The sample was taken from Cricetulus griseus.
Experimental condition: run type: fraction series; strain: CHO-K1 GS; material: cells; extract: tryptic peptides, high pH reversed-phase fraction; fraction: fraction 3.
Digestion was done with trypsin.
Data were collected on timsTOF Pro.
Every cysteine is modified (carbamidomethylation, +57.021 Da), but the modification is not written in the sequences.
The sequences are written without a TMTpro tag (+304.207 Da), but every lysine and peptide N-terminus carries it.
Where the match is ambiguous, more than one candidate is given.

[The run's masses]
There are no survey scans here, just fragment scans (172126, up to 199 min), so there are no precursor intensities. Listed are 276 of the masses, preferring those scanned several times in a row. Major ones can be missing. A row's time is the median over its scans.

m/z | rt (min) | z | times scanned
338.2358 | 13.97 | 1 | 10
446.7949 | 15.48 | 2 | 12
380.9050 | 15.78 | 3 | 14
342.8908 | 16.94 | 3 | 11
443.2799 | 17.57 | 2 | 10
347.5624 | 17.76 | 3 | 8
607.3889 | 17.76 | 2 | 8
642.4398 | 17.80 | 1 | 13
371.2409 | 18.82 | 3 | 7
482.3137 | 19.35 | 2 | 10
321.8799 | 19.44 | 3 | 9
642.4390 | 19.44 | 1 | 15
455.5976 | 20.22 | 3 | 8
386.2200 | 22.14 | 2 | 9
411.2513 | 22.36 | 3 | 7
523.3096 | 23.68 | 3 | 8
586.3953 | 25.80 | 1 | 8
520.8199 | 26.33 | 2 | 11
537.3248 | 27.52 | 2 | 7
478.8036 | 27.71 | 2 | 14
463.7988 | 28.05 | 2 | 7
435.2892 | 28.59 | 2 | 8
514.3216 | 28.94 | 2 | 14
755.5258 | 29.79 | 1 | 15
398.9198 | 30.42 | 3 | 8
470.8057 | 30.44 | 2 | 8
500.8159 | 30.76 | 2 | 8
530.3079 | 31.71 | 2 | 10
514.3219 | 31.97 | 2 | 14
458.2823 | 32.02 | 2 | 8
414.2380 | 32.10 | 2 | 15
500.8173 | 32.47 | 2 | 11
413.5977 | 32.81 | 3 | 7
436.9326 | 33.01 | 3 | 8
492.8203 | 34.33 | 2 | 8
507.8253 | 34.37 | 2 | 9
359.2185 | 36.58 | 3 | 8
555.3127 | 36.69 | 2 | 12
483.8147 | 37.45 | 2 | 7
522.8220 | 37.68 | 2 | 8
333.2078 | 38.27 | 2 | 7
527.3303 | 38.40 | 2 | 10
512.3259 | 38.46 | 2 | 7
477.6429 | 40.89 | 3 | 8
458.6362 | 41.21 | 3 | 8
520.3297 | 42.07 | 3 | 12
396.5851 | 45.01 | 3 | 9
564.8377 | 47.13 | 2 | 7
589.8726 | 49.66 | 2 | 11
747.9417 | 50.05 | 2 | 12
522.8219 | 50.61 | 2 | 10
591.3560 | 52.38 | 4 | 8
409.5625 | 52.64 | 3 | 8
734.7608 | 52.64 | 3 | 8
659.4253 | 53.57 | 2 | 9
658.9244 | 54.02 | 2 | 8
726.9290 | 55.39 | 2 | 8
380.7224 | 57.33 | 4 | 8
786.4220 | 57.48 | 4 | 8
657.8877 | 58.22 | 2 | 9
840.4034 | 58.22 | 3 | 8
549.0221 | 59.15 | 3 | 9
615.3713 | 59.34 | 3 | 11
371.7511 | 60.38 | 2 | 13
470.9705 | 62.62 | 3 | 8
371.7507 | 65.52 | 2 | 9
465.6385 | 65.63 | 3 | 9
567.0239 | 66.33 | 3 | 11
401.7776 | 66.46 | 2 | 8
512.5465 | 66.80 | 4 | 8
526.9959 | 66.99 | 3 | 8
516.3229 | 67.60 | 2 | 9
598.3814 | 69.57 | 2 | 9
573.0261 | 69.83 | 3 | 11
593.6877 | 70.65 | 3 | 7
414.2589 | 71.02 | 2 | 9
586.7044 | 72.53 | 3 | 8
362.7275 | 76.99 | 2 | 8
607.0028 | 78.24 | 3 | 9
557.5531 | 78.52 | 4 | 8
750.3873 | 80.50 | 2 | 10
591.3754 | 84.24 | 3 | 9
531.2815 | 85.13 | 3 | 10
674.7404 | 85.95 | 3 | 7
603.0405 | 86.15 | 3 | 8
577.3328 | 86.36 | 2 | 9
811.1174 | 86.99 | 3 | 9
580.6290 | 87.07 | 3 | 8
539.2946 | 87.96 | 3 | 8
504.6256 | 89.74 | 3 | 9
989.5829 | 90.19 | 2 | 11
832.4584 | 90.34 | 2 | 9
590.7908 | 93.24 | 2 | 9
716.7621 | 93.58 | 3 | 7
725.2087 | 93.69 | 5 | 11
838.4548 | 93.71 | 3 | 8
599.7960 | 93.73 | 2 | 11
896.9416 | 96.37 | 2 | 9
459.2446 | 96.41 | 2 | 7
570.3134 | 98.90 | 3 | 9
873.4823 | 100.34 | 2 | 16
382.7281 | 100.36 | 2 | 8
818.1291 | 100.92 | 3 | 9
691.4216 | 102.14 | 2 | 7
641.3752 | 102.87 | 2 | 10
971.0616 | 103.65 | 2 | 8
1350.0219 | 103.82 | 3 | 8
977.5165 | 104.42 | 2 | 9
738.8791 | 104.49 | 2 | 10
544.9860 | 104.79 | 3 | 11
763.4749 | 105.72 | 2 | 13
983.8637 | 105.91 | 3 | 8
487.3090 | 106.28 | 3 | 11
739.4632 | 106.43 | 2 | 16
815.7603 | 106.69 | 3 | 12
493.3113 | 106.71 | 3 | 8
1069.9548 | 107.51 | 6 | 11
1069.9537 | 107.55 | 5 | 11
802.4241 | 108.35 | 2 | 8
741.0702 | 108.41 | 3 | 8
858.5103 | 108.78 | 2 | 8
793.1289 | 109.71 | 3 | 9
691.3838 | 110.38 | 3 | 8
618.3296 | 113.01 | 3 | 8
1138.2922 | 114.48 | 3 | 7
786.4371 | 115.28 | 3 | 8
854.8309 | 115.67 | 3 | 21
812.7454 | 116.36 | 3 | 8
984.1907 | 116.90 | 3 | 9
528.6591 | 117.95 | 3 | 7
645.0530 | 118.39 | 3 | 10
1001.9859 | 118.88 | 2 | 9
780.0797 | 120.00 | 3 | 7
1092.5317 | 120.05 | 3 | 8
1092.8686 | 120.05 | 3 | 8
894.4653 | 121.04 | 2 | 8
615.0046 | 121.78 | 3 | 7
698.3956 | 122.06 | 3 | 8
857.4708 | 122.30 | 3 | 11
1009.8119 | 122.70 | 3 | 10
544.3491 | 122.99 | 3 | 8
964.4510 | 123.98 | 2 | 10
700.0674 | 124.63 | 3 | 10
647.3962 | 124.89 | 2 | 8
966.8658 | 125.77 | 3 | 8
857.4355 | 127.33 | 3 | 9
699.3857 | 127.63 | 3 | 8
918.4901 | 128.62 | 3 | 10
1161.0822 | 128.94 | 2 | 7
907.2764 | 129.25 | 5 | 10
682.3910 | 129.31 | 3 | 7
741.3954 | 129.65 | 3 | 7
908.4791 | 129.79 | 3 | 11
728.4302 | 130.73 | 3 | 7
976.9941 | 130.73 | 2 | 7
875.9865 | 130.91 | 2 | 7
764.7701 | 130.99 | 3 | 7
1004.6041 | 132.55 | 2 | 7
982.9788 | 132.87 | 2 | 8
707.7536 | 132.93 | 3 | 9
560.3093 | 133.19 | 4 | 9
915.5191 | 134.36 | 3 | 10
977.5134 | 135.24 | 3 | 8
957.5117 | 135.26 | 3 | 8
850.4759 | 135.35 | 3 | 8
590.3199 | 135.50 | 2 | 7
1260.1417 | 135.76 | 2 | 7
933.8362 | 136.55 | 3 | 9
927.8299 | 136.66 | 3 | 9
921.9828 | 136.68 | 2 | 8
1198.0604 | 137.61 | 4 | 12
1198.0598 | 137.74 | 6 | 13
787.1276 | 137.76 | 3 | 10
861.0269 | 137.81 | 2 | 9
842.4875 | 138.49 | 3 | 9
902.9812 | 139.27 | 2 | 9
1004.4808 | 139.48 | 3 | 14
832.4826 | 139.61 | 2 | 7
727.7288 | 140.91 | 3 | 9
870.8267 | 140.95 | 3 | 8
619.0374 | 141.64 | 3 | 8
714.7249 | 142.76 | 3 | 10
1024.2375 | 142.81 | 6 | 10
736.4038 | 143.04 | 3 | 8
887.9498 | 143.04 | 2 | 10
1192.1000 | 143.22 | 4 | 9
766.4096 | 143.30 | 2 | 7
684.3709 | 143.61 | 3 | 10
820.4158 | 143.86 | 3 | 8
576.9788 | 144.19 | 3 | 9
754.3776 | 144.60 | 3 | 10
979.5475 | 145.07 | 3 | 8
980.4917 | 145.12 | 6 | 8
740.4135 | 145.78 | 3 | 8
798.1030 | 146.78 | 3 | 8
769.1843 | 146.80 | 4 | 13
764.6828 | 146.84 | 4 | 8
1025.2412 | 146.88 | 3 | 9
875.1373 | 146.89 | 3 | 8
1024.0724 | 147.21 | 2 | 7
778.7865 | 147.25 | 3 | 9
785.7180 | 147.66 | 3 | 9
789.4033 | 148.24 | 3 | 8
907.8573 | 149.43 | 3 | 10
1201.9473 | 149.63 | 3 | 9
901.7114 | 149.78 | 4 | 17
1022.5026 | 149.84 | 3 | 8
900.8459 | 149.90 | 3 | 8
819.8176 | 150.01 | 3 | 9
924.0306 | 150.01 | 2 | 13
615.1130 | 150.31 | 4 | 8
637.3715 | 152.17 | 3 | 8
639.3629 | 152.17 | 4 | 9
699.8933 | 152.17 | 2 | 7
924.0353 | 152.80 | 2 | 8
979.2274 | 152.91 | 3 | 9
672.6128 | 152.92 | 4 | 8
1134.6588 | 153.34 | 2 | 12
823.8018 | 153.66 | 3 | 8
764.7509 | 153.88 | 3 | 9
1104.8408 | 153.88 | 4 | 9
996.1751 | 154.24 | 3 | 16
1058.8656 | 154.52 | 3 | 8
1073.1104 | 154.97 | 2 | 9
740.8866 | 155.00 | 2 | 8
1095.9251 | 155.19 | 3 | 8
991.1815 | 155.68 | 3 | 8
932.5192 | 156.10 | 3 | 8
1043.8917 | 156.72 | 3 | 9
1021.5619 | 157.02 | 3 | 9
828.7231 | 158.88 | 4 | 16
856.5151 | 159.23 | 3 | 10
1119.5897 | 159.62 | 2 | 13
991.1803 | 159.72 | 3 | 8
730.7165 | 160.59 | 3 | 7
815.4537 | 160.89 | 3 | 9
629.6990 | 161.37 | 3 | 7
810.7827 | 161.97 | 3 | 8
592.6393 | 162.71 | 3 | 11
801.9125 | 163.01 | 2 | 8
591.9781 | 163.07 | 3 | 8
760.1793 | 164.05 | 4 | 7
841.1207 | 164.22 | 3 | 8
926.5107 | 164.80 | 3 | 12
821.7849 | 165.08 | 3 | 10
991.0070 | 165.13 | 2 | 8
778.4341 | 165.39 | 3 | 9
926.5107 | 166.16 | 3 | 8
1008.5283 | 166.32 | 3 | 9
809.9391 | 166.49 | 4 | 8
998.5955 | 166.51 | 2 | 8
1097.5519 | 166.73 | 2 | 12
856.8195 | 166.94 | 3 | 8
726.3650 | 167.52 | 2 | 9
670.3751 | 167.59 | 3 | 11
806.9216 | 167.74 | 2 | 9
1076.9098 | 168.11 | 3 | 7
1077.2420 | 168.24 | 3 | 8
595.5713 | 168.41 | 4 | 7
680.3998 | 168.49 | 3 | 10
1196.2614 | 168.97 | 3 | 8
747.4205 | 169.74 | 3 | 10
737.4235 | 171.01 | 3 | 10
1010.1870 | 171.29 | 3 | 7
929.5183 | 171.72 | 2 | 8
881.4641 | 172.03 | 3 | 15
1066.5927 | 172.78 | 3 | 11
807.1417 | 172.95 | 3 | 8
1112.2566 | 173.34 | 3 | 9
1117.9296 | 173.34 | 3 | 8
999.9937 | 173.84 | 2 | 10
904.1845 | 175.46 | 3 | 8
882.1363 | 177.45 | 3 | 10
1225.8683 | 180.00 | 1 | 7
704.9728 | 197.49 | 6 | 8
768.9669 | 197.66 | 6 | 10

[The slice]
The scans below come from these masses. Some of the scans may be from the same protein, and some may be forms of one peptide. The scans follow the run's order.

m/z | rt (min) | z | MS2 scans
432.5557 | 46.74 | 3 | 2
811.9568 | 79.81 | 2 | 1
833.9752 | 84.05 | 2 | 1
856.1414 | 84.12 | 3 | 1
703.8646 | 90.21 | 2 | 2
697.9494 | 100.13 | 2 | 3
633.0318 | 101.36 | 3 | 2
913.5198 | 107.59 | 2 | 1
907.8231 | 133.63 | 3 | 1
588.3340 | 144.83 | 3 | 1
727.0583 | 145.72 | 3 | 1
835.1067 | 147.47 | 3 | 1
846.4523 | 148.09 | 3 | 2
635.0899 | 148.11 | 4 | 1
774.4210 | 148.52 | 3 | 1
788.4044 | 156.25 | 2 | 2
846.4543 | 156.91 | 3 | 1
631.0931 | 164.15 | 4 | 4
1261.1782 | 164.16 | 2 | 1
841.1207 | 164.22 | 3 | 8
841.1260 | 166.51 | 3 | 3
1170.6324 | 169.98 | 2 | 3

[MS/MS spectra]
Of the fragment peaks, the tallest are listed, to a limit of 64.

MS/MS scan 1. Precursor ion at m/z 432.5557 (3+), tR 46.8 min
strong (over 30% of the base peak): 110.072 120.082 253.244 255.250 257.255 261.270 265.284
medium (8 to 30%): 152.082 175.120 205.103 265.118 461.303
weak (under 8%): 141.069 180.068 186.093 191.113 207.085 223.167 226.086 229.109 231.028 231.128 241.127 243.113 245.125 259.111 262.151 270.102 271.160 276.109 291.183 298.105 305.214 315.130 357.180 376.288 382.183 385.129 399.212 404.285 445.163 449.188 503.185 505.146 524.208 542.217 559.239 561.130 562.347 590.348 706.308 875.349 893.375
Sequence: VGEFCHSR 0.99
Labelled peaks: 120.082 [Imm-F]; 110.072 [Imm-H]; 461.303 [b2]; 175.120 [y1]; 382.183 [y3-NH3]; 376.288 [a1]; 590.348 [b3]; 404.285 [b1]; 559.239 [y4]; 305.214 [cleaved tag]; 399.212 [y3]; 562.347 [a3]; 706.308 [y5]; 542.217 [y4-NH3]; 262.151 [y2]; 875.349 [y7-NH3]; 385.129 [CHS internal]; 445.163 [FCH internal]; 245.125 [y2-NH3]

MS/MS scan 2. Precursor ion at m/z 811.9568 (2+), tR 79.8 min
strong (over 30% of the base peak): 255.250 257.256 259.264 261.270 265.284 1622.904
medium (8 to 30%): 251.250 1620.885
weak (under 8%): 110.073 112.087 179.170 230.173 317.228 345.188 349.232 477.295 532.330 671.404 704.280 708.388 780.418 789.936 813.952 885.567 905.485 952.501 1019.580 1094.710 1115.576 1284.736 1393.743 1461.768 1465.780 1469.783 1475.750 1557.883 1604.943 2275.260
Sequence: ATCTLTYGK 0.90
Labelled peaks: 1622.904 [parent]; 952.501 [b6]; 671.404 [y3]; 477.295 [b2]; 1115.576 [b7]

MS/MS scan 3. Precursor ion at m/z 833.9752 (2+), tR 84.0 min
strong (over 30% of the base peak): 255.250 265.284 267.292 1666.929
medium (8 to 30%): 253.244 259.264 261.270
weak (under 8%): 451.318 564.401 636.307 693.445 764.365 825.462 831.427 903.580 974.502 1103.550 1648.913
Sequence: NGCQPIEIK 0.90
Labelled peaks: 1666.929 [parent]; 903.580 [y5]; 764.365 [b4]; 451.318 [y1]; 693.445 [y3]; 974.502 [b6]; 825.462 [parent-NH3 2+]; 564.401 [y2]; 1103.550 [b7]; 636.307 [b3]

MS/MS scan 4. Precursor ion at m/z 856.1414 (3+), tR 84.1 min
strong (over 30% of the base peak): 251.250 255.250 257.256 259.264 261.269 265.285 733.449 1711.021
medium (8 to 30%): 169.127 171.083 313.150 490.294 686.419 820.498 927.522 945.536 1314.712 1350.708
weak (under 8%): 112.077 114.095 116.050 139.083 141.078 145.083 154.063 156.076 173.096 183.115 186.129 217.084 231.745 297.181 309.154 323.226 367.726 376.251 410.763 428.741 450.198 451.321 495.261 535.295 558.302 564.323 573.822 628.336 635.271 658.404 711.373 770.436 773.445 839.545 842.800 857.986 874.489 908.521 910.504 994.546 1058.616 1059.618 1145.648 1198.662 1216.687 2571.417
Sequence: GQPVSTAISAPSTASSSPGQK 0.99
Labelled peaks: 733.449 [y4]; 686.419 [b4]; 1350.708 [y11]; 927.522 [b7-H2O]; 490.294 [b2]; 945.536 [b7]; 820.498 [y5]; 1145.648 [b9]; 773.445 [b5]; 1059.618 [b8 13C]; 1058.616 [b8]; 451.321 [y1]; 874.489 [b6]; 994.546 [y7]; 1198.662 [b10-H2O]; 711.373 [y12 2+]; 1216.687 [b10]

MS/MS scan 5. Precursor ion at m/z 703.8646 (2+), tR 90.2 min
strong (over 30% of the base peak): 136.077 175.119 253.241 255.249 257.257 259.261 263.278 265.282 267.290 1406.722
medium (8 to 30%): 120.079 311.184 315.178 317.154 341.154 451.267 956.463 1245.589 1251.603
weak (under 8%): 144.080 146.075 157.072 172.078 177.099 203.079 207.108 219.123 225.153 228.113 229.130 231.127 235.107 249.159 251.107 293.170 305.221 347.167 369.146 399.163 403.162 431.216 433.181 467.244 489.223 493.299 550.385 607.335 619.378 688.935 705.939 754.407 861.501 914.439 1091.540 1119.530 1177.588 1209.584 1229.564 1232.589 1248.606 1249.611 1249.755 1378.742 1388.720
Sequence: TSNFSDYIR 0.60
Labelled peaks: 1406.722 [parent]; 175.119 [y1]; 136.077 [Imm-Y]; 120.079 [Imm-F]; 451.267 [y3]; 956.463 [b6]; 754.407 [b4]; 1119.530 [b7]; 1091.540 [a7]; 493.299 [b2]; 607.335 [b3]; 914.439 [y7]

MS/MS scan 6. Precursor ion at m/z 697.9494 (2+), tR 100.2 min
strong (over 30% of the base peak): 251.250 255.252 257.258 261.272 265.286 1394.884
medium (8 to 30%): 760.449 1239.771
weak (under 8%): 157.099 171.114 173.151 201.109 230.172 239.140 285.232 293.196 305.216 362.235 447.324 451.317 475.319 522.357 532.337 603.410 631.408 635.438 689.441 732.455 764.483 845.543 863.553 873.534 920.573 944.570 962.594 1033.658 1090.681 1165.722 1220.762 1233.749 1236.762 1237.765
Sequence: GLGVEIAK 0.90
Labelled peaks: 1394.884 [parent]; 760.449 [b5]; 873.534 [b6]; 764.483 [y4]; 944.570 [b7]; 522.357 [y2]; 631.408 [b4]; 532.337 [b3]; 920.573 [y6]; 451.317 [y1]; 635.438 [y3]; 475.319 [b2]; 362.235 [b1]; 603.410 [a4]; 845.543 [y5-H2O]; 732.455 [a5]; 447.324 [a2]; 863.553 [y5]; 1033.658 [y7]; 305.216 [cleaved tag]; 689.441 [parent-NH3 2+]

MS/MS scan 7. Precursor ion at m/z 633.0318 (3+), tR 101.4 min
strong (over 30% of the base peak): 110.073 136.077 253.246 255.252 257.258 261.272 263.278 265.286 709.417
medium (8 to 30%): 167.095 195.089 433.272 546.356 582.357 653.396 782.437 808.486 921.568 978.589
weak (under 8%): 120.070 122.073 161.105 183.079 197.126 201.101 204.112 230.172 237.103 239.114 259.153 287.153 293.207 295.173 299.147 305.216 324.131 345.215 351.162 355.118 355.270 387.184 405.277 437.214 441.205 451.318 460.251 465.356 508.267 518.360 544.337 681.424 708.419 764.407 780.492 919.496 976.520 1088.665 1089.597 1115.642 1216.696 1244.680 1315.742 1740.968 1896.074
Sequence: QLYVLGHEAMK 0.99
Labelled peaks: 110.073 [Imm-H]; 136.077 [Imm-Y]; 709.417 [b3]; 808.486 [b4]; 546.356 [b2]; 978.589 [b6]; 653.396 [y3]; 782.437 [y4]; 433.272 [b1]; 921.568 [b5]; 582.357 [y2]; 681.424 [a3]; 1244.680 [b8]; 451.318 [y1]; 780.492 [a4]; 976.520 [y6]; 1089.597 [y7]; 1115.642 [b7]; 518.360 [a2]; 405.277 [a1]; 460.251 [y5 2+]; 919.496 [y5]; 1216.696 [a8]; 324.131 [GHE internal]; 437.214 [LGHE internal]

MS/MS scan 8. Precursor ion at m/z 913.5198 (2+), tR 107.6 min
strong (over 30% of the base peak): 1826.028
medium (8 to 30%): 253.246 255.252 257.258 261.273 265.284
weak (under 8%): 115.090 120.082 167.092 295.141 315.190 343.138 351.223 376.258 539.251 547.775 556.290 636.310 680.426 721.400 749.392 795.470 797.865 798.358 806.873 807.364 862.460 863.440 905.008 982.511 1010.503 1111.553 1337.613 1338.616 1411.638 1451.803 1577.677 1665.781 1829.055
Sequence: APCLTALDTAGK 0.55
Labelled peaks: 1826.028 [parent]; 905.008 [parent-NH3 2+]; 376.258 [b1]; 680.426 [y4]

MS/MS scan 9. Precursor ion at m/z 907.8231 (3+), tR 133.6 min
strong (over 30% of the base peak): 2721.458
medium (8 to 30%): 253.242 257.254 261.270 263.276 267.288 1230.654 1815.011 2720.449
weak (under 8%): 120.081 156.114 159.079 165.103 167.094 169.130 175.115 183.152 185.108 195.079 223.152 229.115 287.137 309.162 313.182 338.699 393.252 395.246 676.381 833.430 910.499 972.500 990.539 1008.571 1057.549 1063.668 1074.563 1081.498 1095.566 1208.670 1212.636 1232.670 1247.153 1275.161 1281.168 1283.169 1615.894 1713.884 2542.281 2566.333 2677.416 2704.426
Sequence: NIFETVPVTADGVPVSDRPFTR 0.60
Labelled peaks: 2721.458 [parent]; 1230.654 [y11]; 120.081 [Imm-F]; 1713.884 [y16]; 1057.549 [y9-NH3]; 1074.563 [y9]; 990.539 [b6-H2O]; 676.381 [y5]; 1212.636 [y11-H2O]; 1095.566 [y20 2+]; 1008.571 [b6]; 338.699 [y5 2+]

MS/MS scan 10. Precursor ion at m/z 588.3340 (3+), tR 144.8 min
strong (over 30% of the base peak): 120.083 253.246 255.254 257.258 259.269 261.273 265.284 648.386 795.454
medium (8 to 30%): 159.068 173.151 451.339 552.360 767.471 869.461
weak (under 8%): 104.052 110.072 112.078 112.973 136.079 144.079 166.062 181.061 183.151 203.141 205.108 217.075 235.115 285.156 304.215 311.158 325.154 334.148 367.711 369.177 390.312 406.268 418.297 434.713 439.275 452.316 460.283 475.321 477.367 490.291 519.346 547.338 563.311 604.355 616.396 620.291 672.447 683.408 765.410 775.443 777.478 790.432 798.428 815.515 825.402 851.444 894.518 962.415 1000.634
Sequence: LTEFVADMTK 0.99
Labelled peaks: 120.083 [Imm-F]; 648.386 [b3]; 795.454 [b4]; 552.360 [y2]; 869.461 [y5]; 519.346 [b2]; 418.297 [b1]; 798.428 [y4]; 894.518 [b5]; 683.408 [y3]; 104.052 [Imm-M]

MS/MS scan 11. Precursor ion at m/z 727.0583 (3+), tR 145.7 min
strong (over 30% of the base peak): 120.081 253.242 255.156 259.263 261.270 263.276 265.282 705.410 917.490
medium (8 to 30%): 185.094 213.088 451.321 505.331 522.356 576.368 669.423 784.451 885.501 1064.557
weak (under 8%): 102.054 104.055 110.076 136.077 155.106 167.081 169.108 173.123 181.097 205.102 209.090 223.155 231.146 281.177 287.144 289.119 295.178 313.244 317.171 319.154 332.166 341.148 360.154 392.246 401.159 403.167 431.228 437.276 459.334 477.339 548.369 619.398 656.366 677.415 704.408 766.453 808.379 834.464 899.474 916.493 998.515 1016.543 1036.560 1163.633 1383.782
Sequence: SLAEPDFVMTDFAK 0.99
Labelled peaks: 120.081 [Imm-F]; 705.410 [b4]; 917.490 [b6]; 576.368 [b3]; 522.356 [y2]; 451.321 [y1]; 1064.557 [b7]; 784.451 [y4]; 885.501 [y5]; 185.094 [PD-CO internal]; 213.088 [PD internal]; 505.331 [b2]; 669.423 [y3]; 1016.543 [y6]; 360.154 [PDF internal]; 392.246 [b1]; 1163.633 [b8]; 677.415 [a4]; 899.474 [b6-H2O]; 1036.560 [a7]; 548.369 [a3]; 477.339 [a2]; 104.055 [Imm-M]; 102.054 [Imm-E]; 332.166 [VMT internal]

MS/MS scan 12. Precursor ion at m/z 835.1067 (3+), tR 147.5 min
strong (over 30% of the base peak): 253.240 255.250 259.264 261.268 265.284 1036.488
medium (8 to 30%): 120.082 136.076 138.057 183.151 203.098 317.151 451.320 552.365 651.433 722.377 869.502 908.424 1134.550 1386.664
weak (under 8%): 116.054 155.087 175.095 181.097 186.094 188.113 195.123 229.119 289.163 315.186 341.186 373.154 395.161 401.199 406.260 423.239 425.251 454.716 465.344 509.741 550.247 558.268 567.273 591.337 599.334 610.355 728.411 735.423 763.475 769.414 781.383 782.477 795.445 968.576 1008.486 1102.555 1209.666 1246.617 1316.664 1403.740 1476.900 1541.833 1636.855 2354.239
Sequence: TDSNGEQPLSAMVSMVTK 0.99
Labelled peaks: 1036.488 [b7]; 552.365 [y2]; 651.433 [y3]; 869.502 [y5]; 908.424 [b6]; 1386.664 [b11-H2O]; 451.320 [y1]; 968.576 [y6]; 782.477 [y4]; 1008.486 [a7]; 1246.617 [b9]; 406.260 [b1]

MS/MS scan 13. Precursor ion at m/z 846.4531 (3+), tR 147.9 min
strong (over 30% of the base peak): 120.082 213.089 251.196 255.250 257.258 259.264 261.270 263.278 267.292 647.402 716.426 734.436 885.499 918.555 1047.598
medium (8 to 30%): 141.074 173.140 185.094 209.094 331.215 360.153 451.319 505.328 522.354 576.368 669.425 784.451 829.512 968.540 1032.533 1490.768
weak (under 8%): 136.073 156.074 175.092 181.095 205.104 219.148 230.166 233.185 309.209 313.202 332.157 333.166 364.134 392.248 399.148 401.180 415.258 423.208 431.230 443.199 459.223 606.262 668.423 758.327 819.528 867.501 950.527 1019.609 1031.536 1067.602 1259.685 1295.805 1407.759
Against scan 11, this peptide measures about 358.18 Da heavier. Shared peaks include that scan's b1, b2, b3, y1, y2, y3, y4 and y5.
Sequence: SLAASLAEPDFVM[Oxidation]TDFAK 0.99
Labelled peaks: 1047.598 [b8]; 734.436 [b5]; 120.082 [Imm-F]; 918.555 [b7]; 716.426 [b5-H2O]; 885.499 [y5]; 647.402 [b4]; 669.425 [y3]; 451.319 [y1]; 784.451 [y4]; 522.354 [y2]; 576.368 [b3]; 1032.533 [y6]; 968.540 [y6-CH4SO]; 360.153 [PDF internal]; 829.512 [b6-H2O]; 505.328 [b2]; 606.262 [PDFVM[Oxidation] internal]; 1067.602 [y7-CH4SO]; 1019.609 [a8]; 459.223 [PDFV internal]; 392.248 [b1]; 1259.685 [b10]

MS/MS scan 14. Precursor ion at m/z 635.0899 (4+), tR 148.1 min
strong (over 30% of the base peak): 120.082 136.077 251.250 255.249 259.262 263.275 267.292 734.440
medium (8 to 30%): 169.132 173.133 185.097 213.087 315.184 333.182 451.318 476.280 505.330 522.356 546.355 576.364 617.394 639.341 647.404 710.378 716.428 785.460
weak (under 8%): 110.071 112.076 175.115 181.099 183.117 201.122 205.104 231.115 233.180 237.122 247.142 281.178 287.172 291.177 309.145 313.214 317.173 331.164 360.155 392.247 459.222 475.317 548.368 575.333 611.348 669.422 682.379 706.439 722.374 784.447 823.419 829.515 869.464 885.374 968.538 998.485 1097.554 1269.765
Same neutral mass as scan 13, at another charge and at about the same time. Recurring here: scan 13's b2, b3, b4, b5, y1, y2, y3 and y4.
Sequence: SLAASLAEPDFVM[Oxidation]TDFAK 0.99
Labelled peaks: 120.082 [Imm-F]; 734.440 [b5]; 716.428 [b5-H2O]; 576.364 [b3]; 505.330 [b2]; 647.404 [b4]; 451.318 [y1]; 522.356 [y2]; 392.247 [b1]; 360.155 [PDF internal]; 669.422 [y3]; 459.222 [PDFV internal]; 706.439 [a5]; 829.515 [b6-H2O]; 784.447 [y4]; 548.368 [a3]; 968.538 [y6-CH4SO]

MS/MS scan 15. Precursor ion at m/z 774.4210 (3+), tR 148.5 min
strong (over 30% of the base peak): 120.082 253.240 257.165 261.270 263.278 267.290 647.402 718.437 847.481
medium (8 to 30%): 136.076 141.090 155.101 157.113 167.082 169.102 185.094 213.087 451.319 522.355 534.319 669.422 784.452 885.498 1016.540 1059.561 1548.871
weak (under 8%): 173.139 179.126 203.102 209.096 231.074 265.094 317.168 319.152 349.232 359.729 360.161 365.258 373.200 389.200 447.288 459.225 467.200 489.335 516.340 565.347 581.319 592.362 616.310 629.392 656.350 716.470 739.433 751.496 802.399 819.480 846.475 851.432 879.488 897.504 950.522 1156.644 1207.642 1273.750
Compared with scan 11, the neutral mass is about 142.09 Da heavier. Shared peaks include scan 11's y1, y2, y3, y4, y5 and y6. Moved by the same mass: that scan's b4 to 847.481 (b6 here), b6 to 1059.561 (b8 here).
Sequence: AASLAEPDFVMTDFAK 0.90
Labelled peaks: 847.481 [b6]; 120.082 [Imm-F]; 718.437 [b5]; 647.402 [b4]; 885.498 [y5]; 451.319 [y1]; 522.355 [y2]; 669.422 [y3]; 1059.561 [b8]; 784.452 [y4]; 534.319 [b3]; 1016.540 [y6]; 447.288 [b2]; 459.225 [PDFV internal]; 629.392 [b4-H2O]; 802.399 [y11 2+]

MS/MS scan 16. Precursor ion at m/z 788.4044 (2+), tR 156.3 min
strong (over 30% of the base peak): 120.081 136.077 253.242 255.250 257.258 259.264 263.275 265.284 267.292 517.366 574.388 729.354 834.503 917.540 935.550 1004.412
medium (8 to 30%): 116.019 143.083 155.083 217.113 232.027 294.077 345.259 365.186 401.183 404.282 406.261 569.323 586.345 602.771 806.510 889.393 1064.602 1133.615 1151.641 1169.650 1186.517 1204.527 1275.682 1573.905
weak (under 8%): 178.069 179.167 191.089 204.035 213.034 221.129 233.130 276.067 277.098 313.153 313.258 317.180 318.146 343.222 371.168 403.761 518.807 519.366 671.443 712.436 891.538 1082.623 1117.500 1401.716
Sequence: VLGPYTFSICD 0.99
Labelled peaks: 120.081 [Imm-F]; 574.388 [b3]; 834.503 [b5]; 136.077 [Imm-Y]; 935.550 [b6]; 517.366 [b2]; 917.540 [b6-H2O]; 404.282 [b1]; 1151.641 [b8-H2O]; 1169.650 [b8]; 294.077 [y2]; 806.510 [a5]; 1064.602 [b7-H2O]; 671.443 [b4]; 276.067 [y2-H2O]; 1082.623 [b7]; 318.146 [GPY internal]

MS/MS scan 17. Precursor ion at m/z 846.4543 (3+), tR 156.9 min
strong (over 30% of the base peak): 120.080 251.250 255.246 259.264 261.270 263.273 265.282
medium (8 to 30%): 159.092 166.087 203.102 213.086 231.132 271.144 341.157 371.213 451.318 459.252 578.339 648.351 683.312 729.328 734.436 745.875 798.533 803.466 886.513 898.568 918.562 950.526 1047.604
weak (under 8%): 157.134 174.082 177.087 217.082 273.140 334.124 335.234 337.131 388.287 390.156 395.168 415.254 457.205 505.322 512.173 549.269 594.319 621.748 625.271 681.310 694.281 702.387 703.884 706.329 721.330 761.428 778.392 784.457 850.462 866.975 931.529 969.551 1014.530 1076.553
Same precursor as scan 13, but 9 min later. Recurring here: scan 13's b2, b5, b7, b8, y1 and y4.
Sequence: SLAASLAEPDFVM[Oxidation]TDFAK 0.90
Labelled peaks: 120.080 [Imm-F]; 451.318 [y1]; 918.562 [b7]; 734.436 [b5]; 1047.604 [b8]; 745.875 [y10 2+]; 784.457 [y4]; 1014.530 [y6-H2O]; 505.322 [b2]

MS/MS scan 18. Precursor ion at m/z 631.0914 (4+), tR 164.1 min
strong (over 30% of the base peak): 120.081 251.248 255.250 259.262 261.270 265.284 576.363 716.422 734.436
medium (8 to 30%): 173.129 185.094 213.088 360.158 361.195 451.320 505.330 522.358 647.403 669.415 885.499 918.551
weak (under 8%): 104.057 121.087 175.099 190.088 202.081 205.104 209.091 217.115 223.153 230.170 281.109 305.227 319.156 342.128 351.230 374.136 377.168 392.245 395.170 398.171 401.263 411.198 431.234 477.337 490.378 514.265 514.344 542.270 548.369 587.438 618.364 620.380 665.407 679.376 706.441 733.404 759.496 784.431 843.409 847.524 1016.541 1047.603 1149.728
Against scan 14, the neutral mass is about 15.99 Da lighter. Shared peaks include scan 14's b1, b2, b3, b4, b5, y1, y2 and y3.
Sequence: SLAASLAEPDFVMTDFAK 0.99
Labelled peaks: 120.081 [Imm-F]; 716.422 [b5-H2O]; 734.436 [b5]; 576.363 [b3]; 647.403 [b4]; 505.330 [b2]; 522.358 [y2]; 451.320 [y1]; 360.158 [PDF internal]; 918.551 [b7]; 669.415 [y3]; 885.499 [y5]; 392.245 [b1]; 548.369 [a3]; 1047.603 [b8]; 477.337 [a2]; 847.524 [b6]; 706.441 [a5]; 342.128 [EPD internal]; 1016.541 [y6]

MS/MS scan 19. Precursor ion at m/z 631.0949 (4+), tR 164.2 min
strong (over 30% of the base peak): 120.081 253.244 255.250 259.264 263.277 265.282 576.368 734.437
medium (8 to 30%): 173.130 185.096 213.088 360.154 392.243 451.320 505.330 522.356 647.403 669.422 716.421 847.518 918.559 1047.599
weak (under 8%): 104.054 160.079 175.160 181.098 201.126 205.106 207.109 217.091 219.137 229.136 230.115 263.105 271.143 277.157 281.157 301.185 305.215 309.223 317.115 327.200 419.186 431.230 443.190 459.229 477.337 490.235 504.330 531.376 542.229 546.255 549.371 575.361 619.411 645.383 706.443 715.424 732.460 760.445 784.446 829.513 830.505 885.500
The same precursor as scan 18 and at about the same time. Recurring here: scan 18's b5, b6, b7, b8, y1, y2, y3 and y5.
Sequence: SLAASLAEPDFVMTDFAK 0.99
Labelled peaks: 120.081 [Imm-F]; 734.437 [b5]; 576.368 [b3]; 716.421 [b5-H2O]; 647.403 [b4]; 505.330 [b2]; 522.356 [y2]; 451.320 [y1]; 213.088 [PD internal]; 918.559 [b7]; 360.154 [PDF internal]; 392.243 [b1]; 669.422 [y3]; 847.518 [b6]; 1047.599 [b8]; 706.443 [a5]; 784.446 [y4]; 305.215 [cleaved tag]; 885.500 [y5]; 619.411 [a4]; 104.054 [Imm-M]; 477.337 [a2]; 230.115 [AAS internal]; 829.513 [b6-H2O]

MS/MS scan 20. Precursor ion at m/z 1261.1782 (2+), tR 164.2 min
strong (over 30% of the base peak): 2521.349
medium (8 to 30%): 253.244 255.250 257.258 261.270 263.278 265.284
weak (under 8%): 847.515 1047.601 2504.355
Sequence: SLAASLAEPDFVMTDFAK 0.60
Labelled peaks: 2521.349 [parent]; 1047.601 [b8]; 847.515 [b6]

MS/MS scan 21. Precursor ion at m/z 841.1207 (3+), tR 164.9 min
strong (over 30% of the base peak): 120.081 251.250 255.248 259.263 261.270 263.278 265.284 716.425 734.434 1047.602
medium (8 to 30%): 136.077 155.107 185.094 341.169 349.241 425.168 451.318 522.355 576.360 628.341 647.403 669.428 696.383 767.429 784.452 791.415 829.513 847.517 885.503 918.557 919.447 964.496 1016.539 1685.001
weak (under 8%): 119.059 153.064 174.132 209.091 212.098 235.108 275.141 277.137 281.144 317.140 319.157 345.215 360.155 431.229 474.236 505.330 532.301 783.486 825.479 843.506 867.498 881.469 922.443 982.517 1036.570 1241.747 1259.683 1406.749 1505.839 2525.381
Same neutral mass as scan 18, at another charge. The peaks in common include that scan's b6, b7, b8, y1, y2, y3, y5 and y6.
Sequence: SLAASLAEPDFVMTDFAK 0.99
Labelled peaks: 734.434 [b5]; 120.081 [Imm-F]; 1047.602 [b8]; 716.425 [b5-H2O]; 847.517 [b6]; 522.355 [y2]; 918.557 [b7]; 885.503 [y5]; 767.429 [y4-NH3]; 669.428 [y3]; 576.360 [b3]; 451.318 [y1]; 647.403 [b4]; 964.496 [y15-H2O 2+]; 1016.539 [y6]; 829.513 [b6-H2O]; 784.452 [y4]; 1259.683 [b10]; 1406.749 [b11]; 360.155 [PDF internal]; 867.498 [y5-H2O]; 505.330 [b2]; 1505.839 [b12]

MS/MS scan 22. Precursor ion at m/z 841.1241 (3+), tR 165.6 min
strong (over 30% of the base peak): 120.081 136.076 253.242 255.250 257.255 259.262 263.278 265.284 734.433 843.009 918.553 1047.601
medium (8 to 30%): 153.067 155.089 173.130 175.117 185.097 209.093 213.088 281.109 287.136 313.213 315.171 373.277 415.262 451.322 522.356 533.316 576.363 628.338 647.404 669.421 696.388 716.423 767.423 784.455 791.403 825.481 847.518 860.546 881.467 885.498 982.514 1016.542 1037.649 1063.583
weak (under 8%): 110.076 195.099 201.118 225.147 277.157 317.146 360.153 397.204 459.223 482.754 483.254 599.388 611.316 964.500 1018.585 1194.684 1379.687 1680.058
The same neutral mass as scan 19, at another charge. The peaks in common include scan 19's b6, b7, b8, y1, y2, y3, y4 and y5.
Sequence: SLAASLAEPDFVMTDFAK 0.99
Labelled peaks: 734.433 [b5]; 120.081 [Imm-F]; 918.553 [b7]; 1047.601 [b8]; 716.423 [b5-H2O]; 767.423 [y4-NH3]; 647.404 [b4]; 669.421 [y3]; 847.518 [b6]; 522.356 [y2]; 885.498 [y5]; 784.455 [y4]; 451.322 [y1]; 576.363 [b3]; 1016.542 [y6]; 964.500 [y15-H2O 2+]; 360.153 [PDF internal]; 459.223 [PDFV internal]

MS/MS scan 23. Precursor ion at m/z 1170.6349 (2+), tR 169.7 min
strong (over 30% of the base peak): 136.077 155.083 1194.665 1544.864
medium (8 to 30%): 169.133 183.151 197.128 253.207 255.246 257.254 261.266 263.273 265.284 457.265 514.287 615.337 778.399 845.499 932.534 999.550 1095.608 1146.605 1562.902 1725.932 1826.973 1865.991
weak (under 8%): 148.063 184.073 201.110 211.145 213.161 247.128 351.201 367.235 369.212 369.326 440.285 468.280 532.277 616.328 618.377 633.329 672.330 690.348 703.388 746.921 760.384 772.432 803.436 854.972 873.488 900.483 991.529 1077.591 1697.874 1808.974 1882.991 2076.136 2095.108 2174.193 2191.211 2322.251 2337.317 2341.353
Sequence: LAELNSYVPVTAYTGPLVE 0.99
Labelled peaks: 1194.665 [b8]; 1544.864 [b12-H2O]; 136.077 [Imm-Y]; 155.083 [GP internal]; 183.151 [PL-CO internal]; 169.133 [VP-CO internal]; 1146.605 [y11]; 514.287 [y5]; 457.265 [y4]; 778.399 [y7]; 1095.608 [b7]; 1826.973 [b14]; 615.337 [y6]; 1865.991 [b15-H2O]; 1725.932 [b13]; 932.534 [b6]; 845.499 [b5]; 197.128 [VP internal]; 1077.591 [b7-H2O]; 618.377 [b3]; 148.063 [y1]; 367.235 [GPLV internal]; 760.384 [y7-H2O]; 2076.136 [b17-H2O]; 532.277 [PVTAY internal]; 247.128 [y2]; 1808.974 [b14-H2O]; 211.145 [PL internal]; 213.161 [LV internal]; 369.212 [PVTA internal]

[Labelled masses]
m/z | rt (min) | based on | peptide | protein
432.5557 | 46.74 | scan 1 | VGEFCHSR | Uba1
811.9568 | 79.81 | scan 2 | ATCTLTYGK | Dip2a
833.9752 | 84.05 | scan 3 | NGCQPIEIK | Uba1
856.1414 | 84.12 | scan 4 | GQPVSTAISAPSTASSSPGQK | Bromodomain PHD finger transcription factor (A0A8C2MH82)
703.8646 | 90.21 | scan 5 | TSNFSDYIR (uncertain) | Uba1, if the peptide is right
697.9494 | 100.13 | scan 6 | GLGVEIAK | Uba1
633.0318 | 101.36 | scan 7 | QLYVLGHEAMK | Uba1
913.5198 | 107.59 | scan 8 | APCLTALDTAGK (uncertain) | Dip2a, if the peptide is right
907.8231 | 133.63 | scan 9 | NIFETVPVTADGVPVSDRPFTR (uncertain) | Dip2a, if the peptide is right
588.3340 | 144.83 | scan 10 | LTEFVADMTK | Bromodomain PHD finger transcription factor (A0A8C2MH82)
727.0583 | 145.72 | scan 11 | SLAEPDFVMTDFAK | Uba1
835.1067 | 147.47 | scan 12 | TDSNGEQPLSAMVSMVTK | Uba1
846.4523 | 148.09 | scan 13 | SLAASLAEPDFVM[Oxidation]TDFAK | Uba1
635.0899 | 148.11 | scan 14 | SLAASLAEPDFVM[Oxidation]TDFAK | Uba1
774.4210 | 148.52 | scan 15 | AASLAEPDFVMTDFAK | Uba1
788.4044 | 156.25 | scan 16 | VLGPYTFSICD | Uba1
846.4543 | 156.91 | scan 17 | SLAASLAEPDFVM[Oxidation]TDFAK | Uba1
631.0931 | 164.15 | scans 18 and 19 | SLAASLAEPDFVMTDFAK | Uba1
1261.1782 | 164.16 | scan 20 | SLAASLAEPDFVMTDFAK (uncertain) | Uba1, if the peptide is right
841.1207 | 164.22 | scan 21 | SLAASLAEPDFVMTDFAK | Uba1
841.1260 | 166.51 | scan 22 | SLAASLAEPDFVMTDFAK | Uba1
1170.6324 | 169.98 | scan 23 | LAELNSYVPVTAYTGPLVE | Uba1

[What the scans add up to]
- Scans 1, 3, 6, 7, 11, 12, 13, 14, 15, 16, 17, 18, 19, 21, 22 and 23: 10 peptides of Ubiquitin-like modifier-activating enzyme 1 (Uba1, G3IBG3). These scans cover residues 58-68, 82-89, 135-153, 175-182, 209-226, 260-279 and 305-322 of its 1058 residues. Scans 5 and 20 may belong here too.
- Scans 4 and 10: 2 peptides of Bromodomain PHD finger transcription factor (A0A8C2MH82). These scans cover residues 2223-2243 and 2969-2978 of its 3026 residues.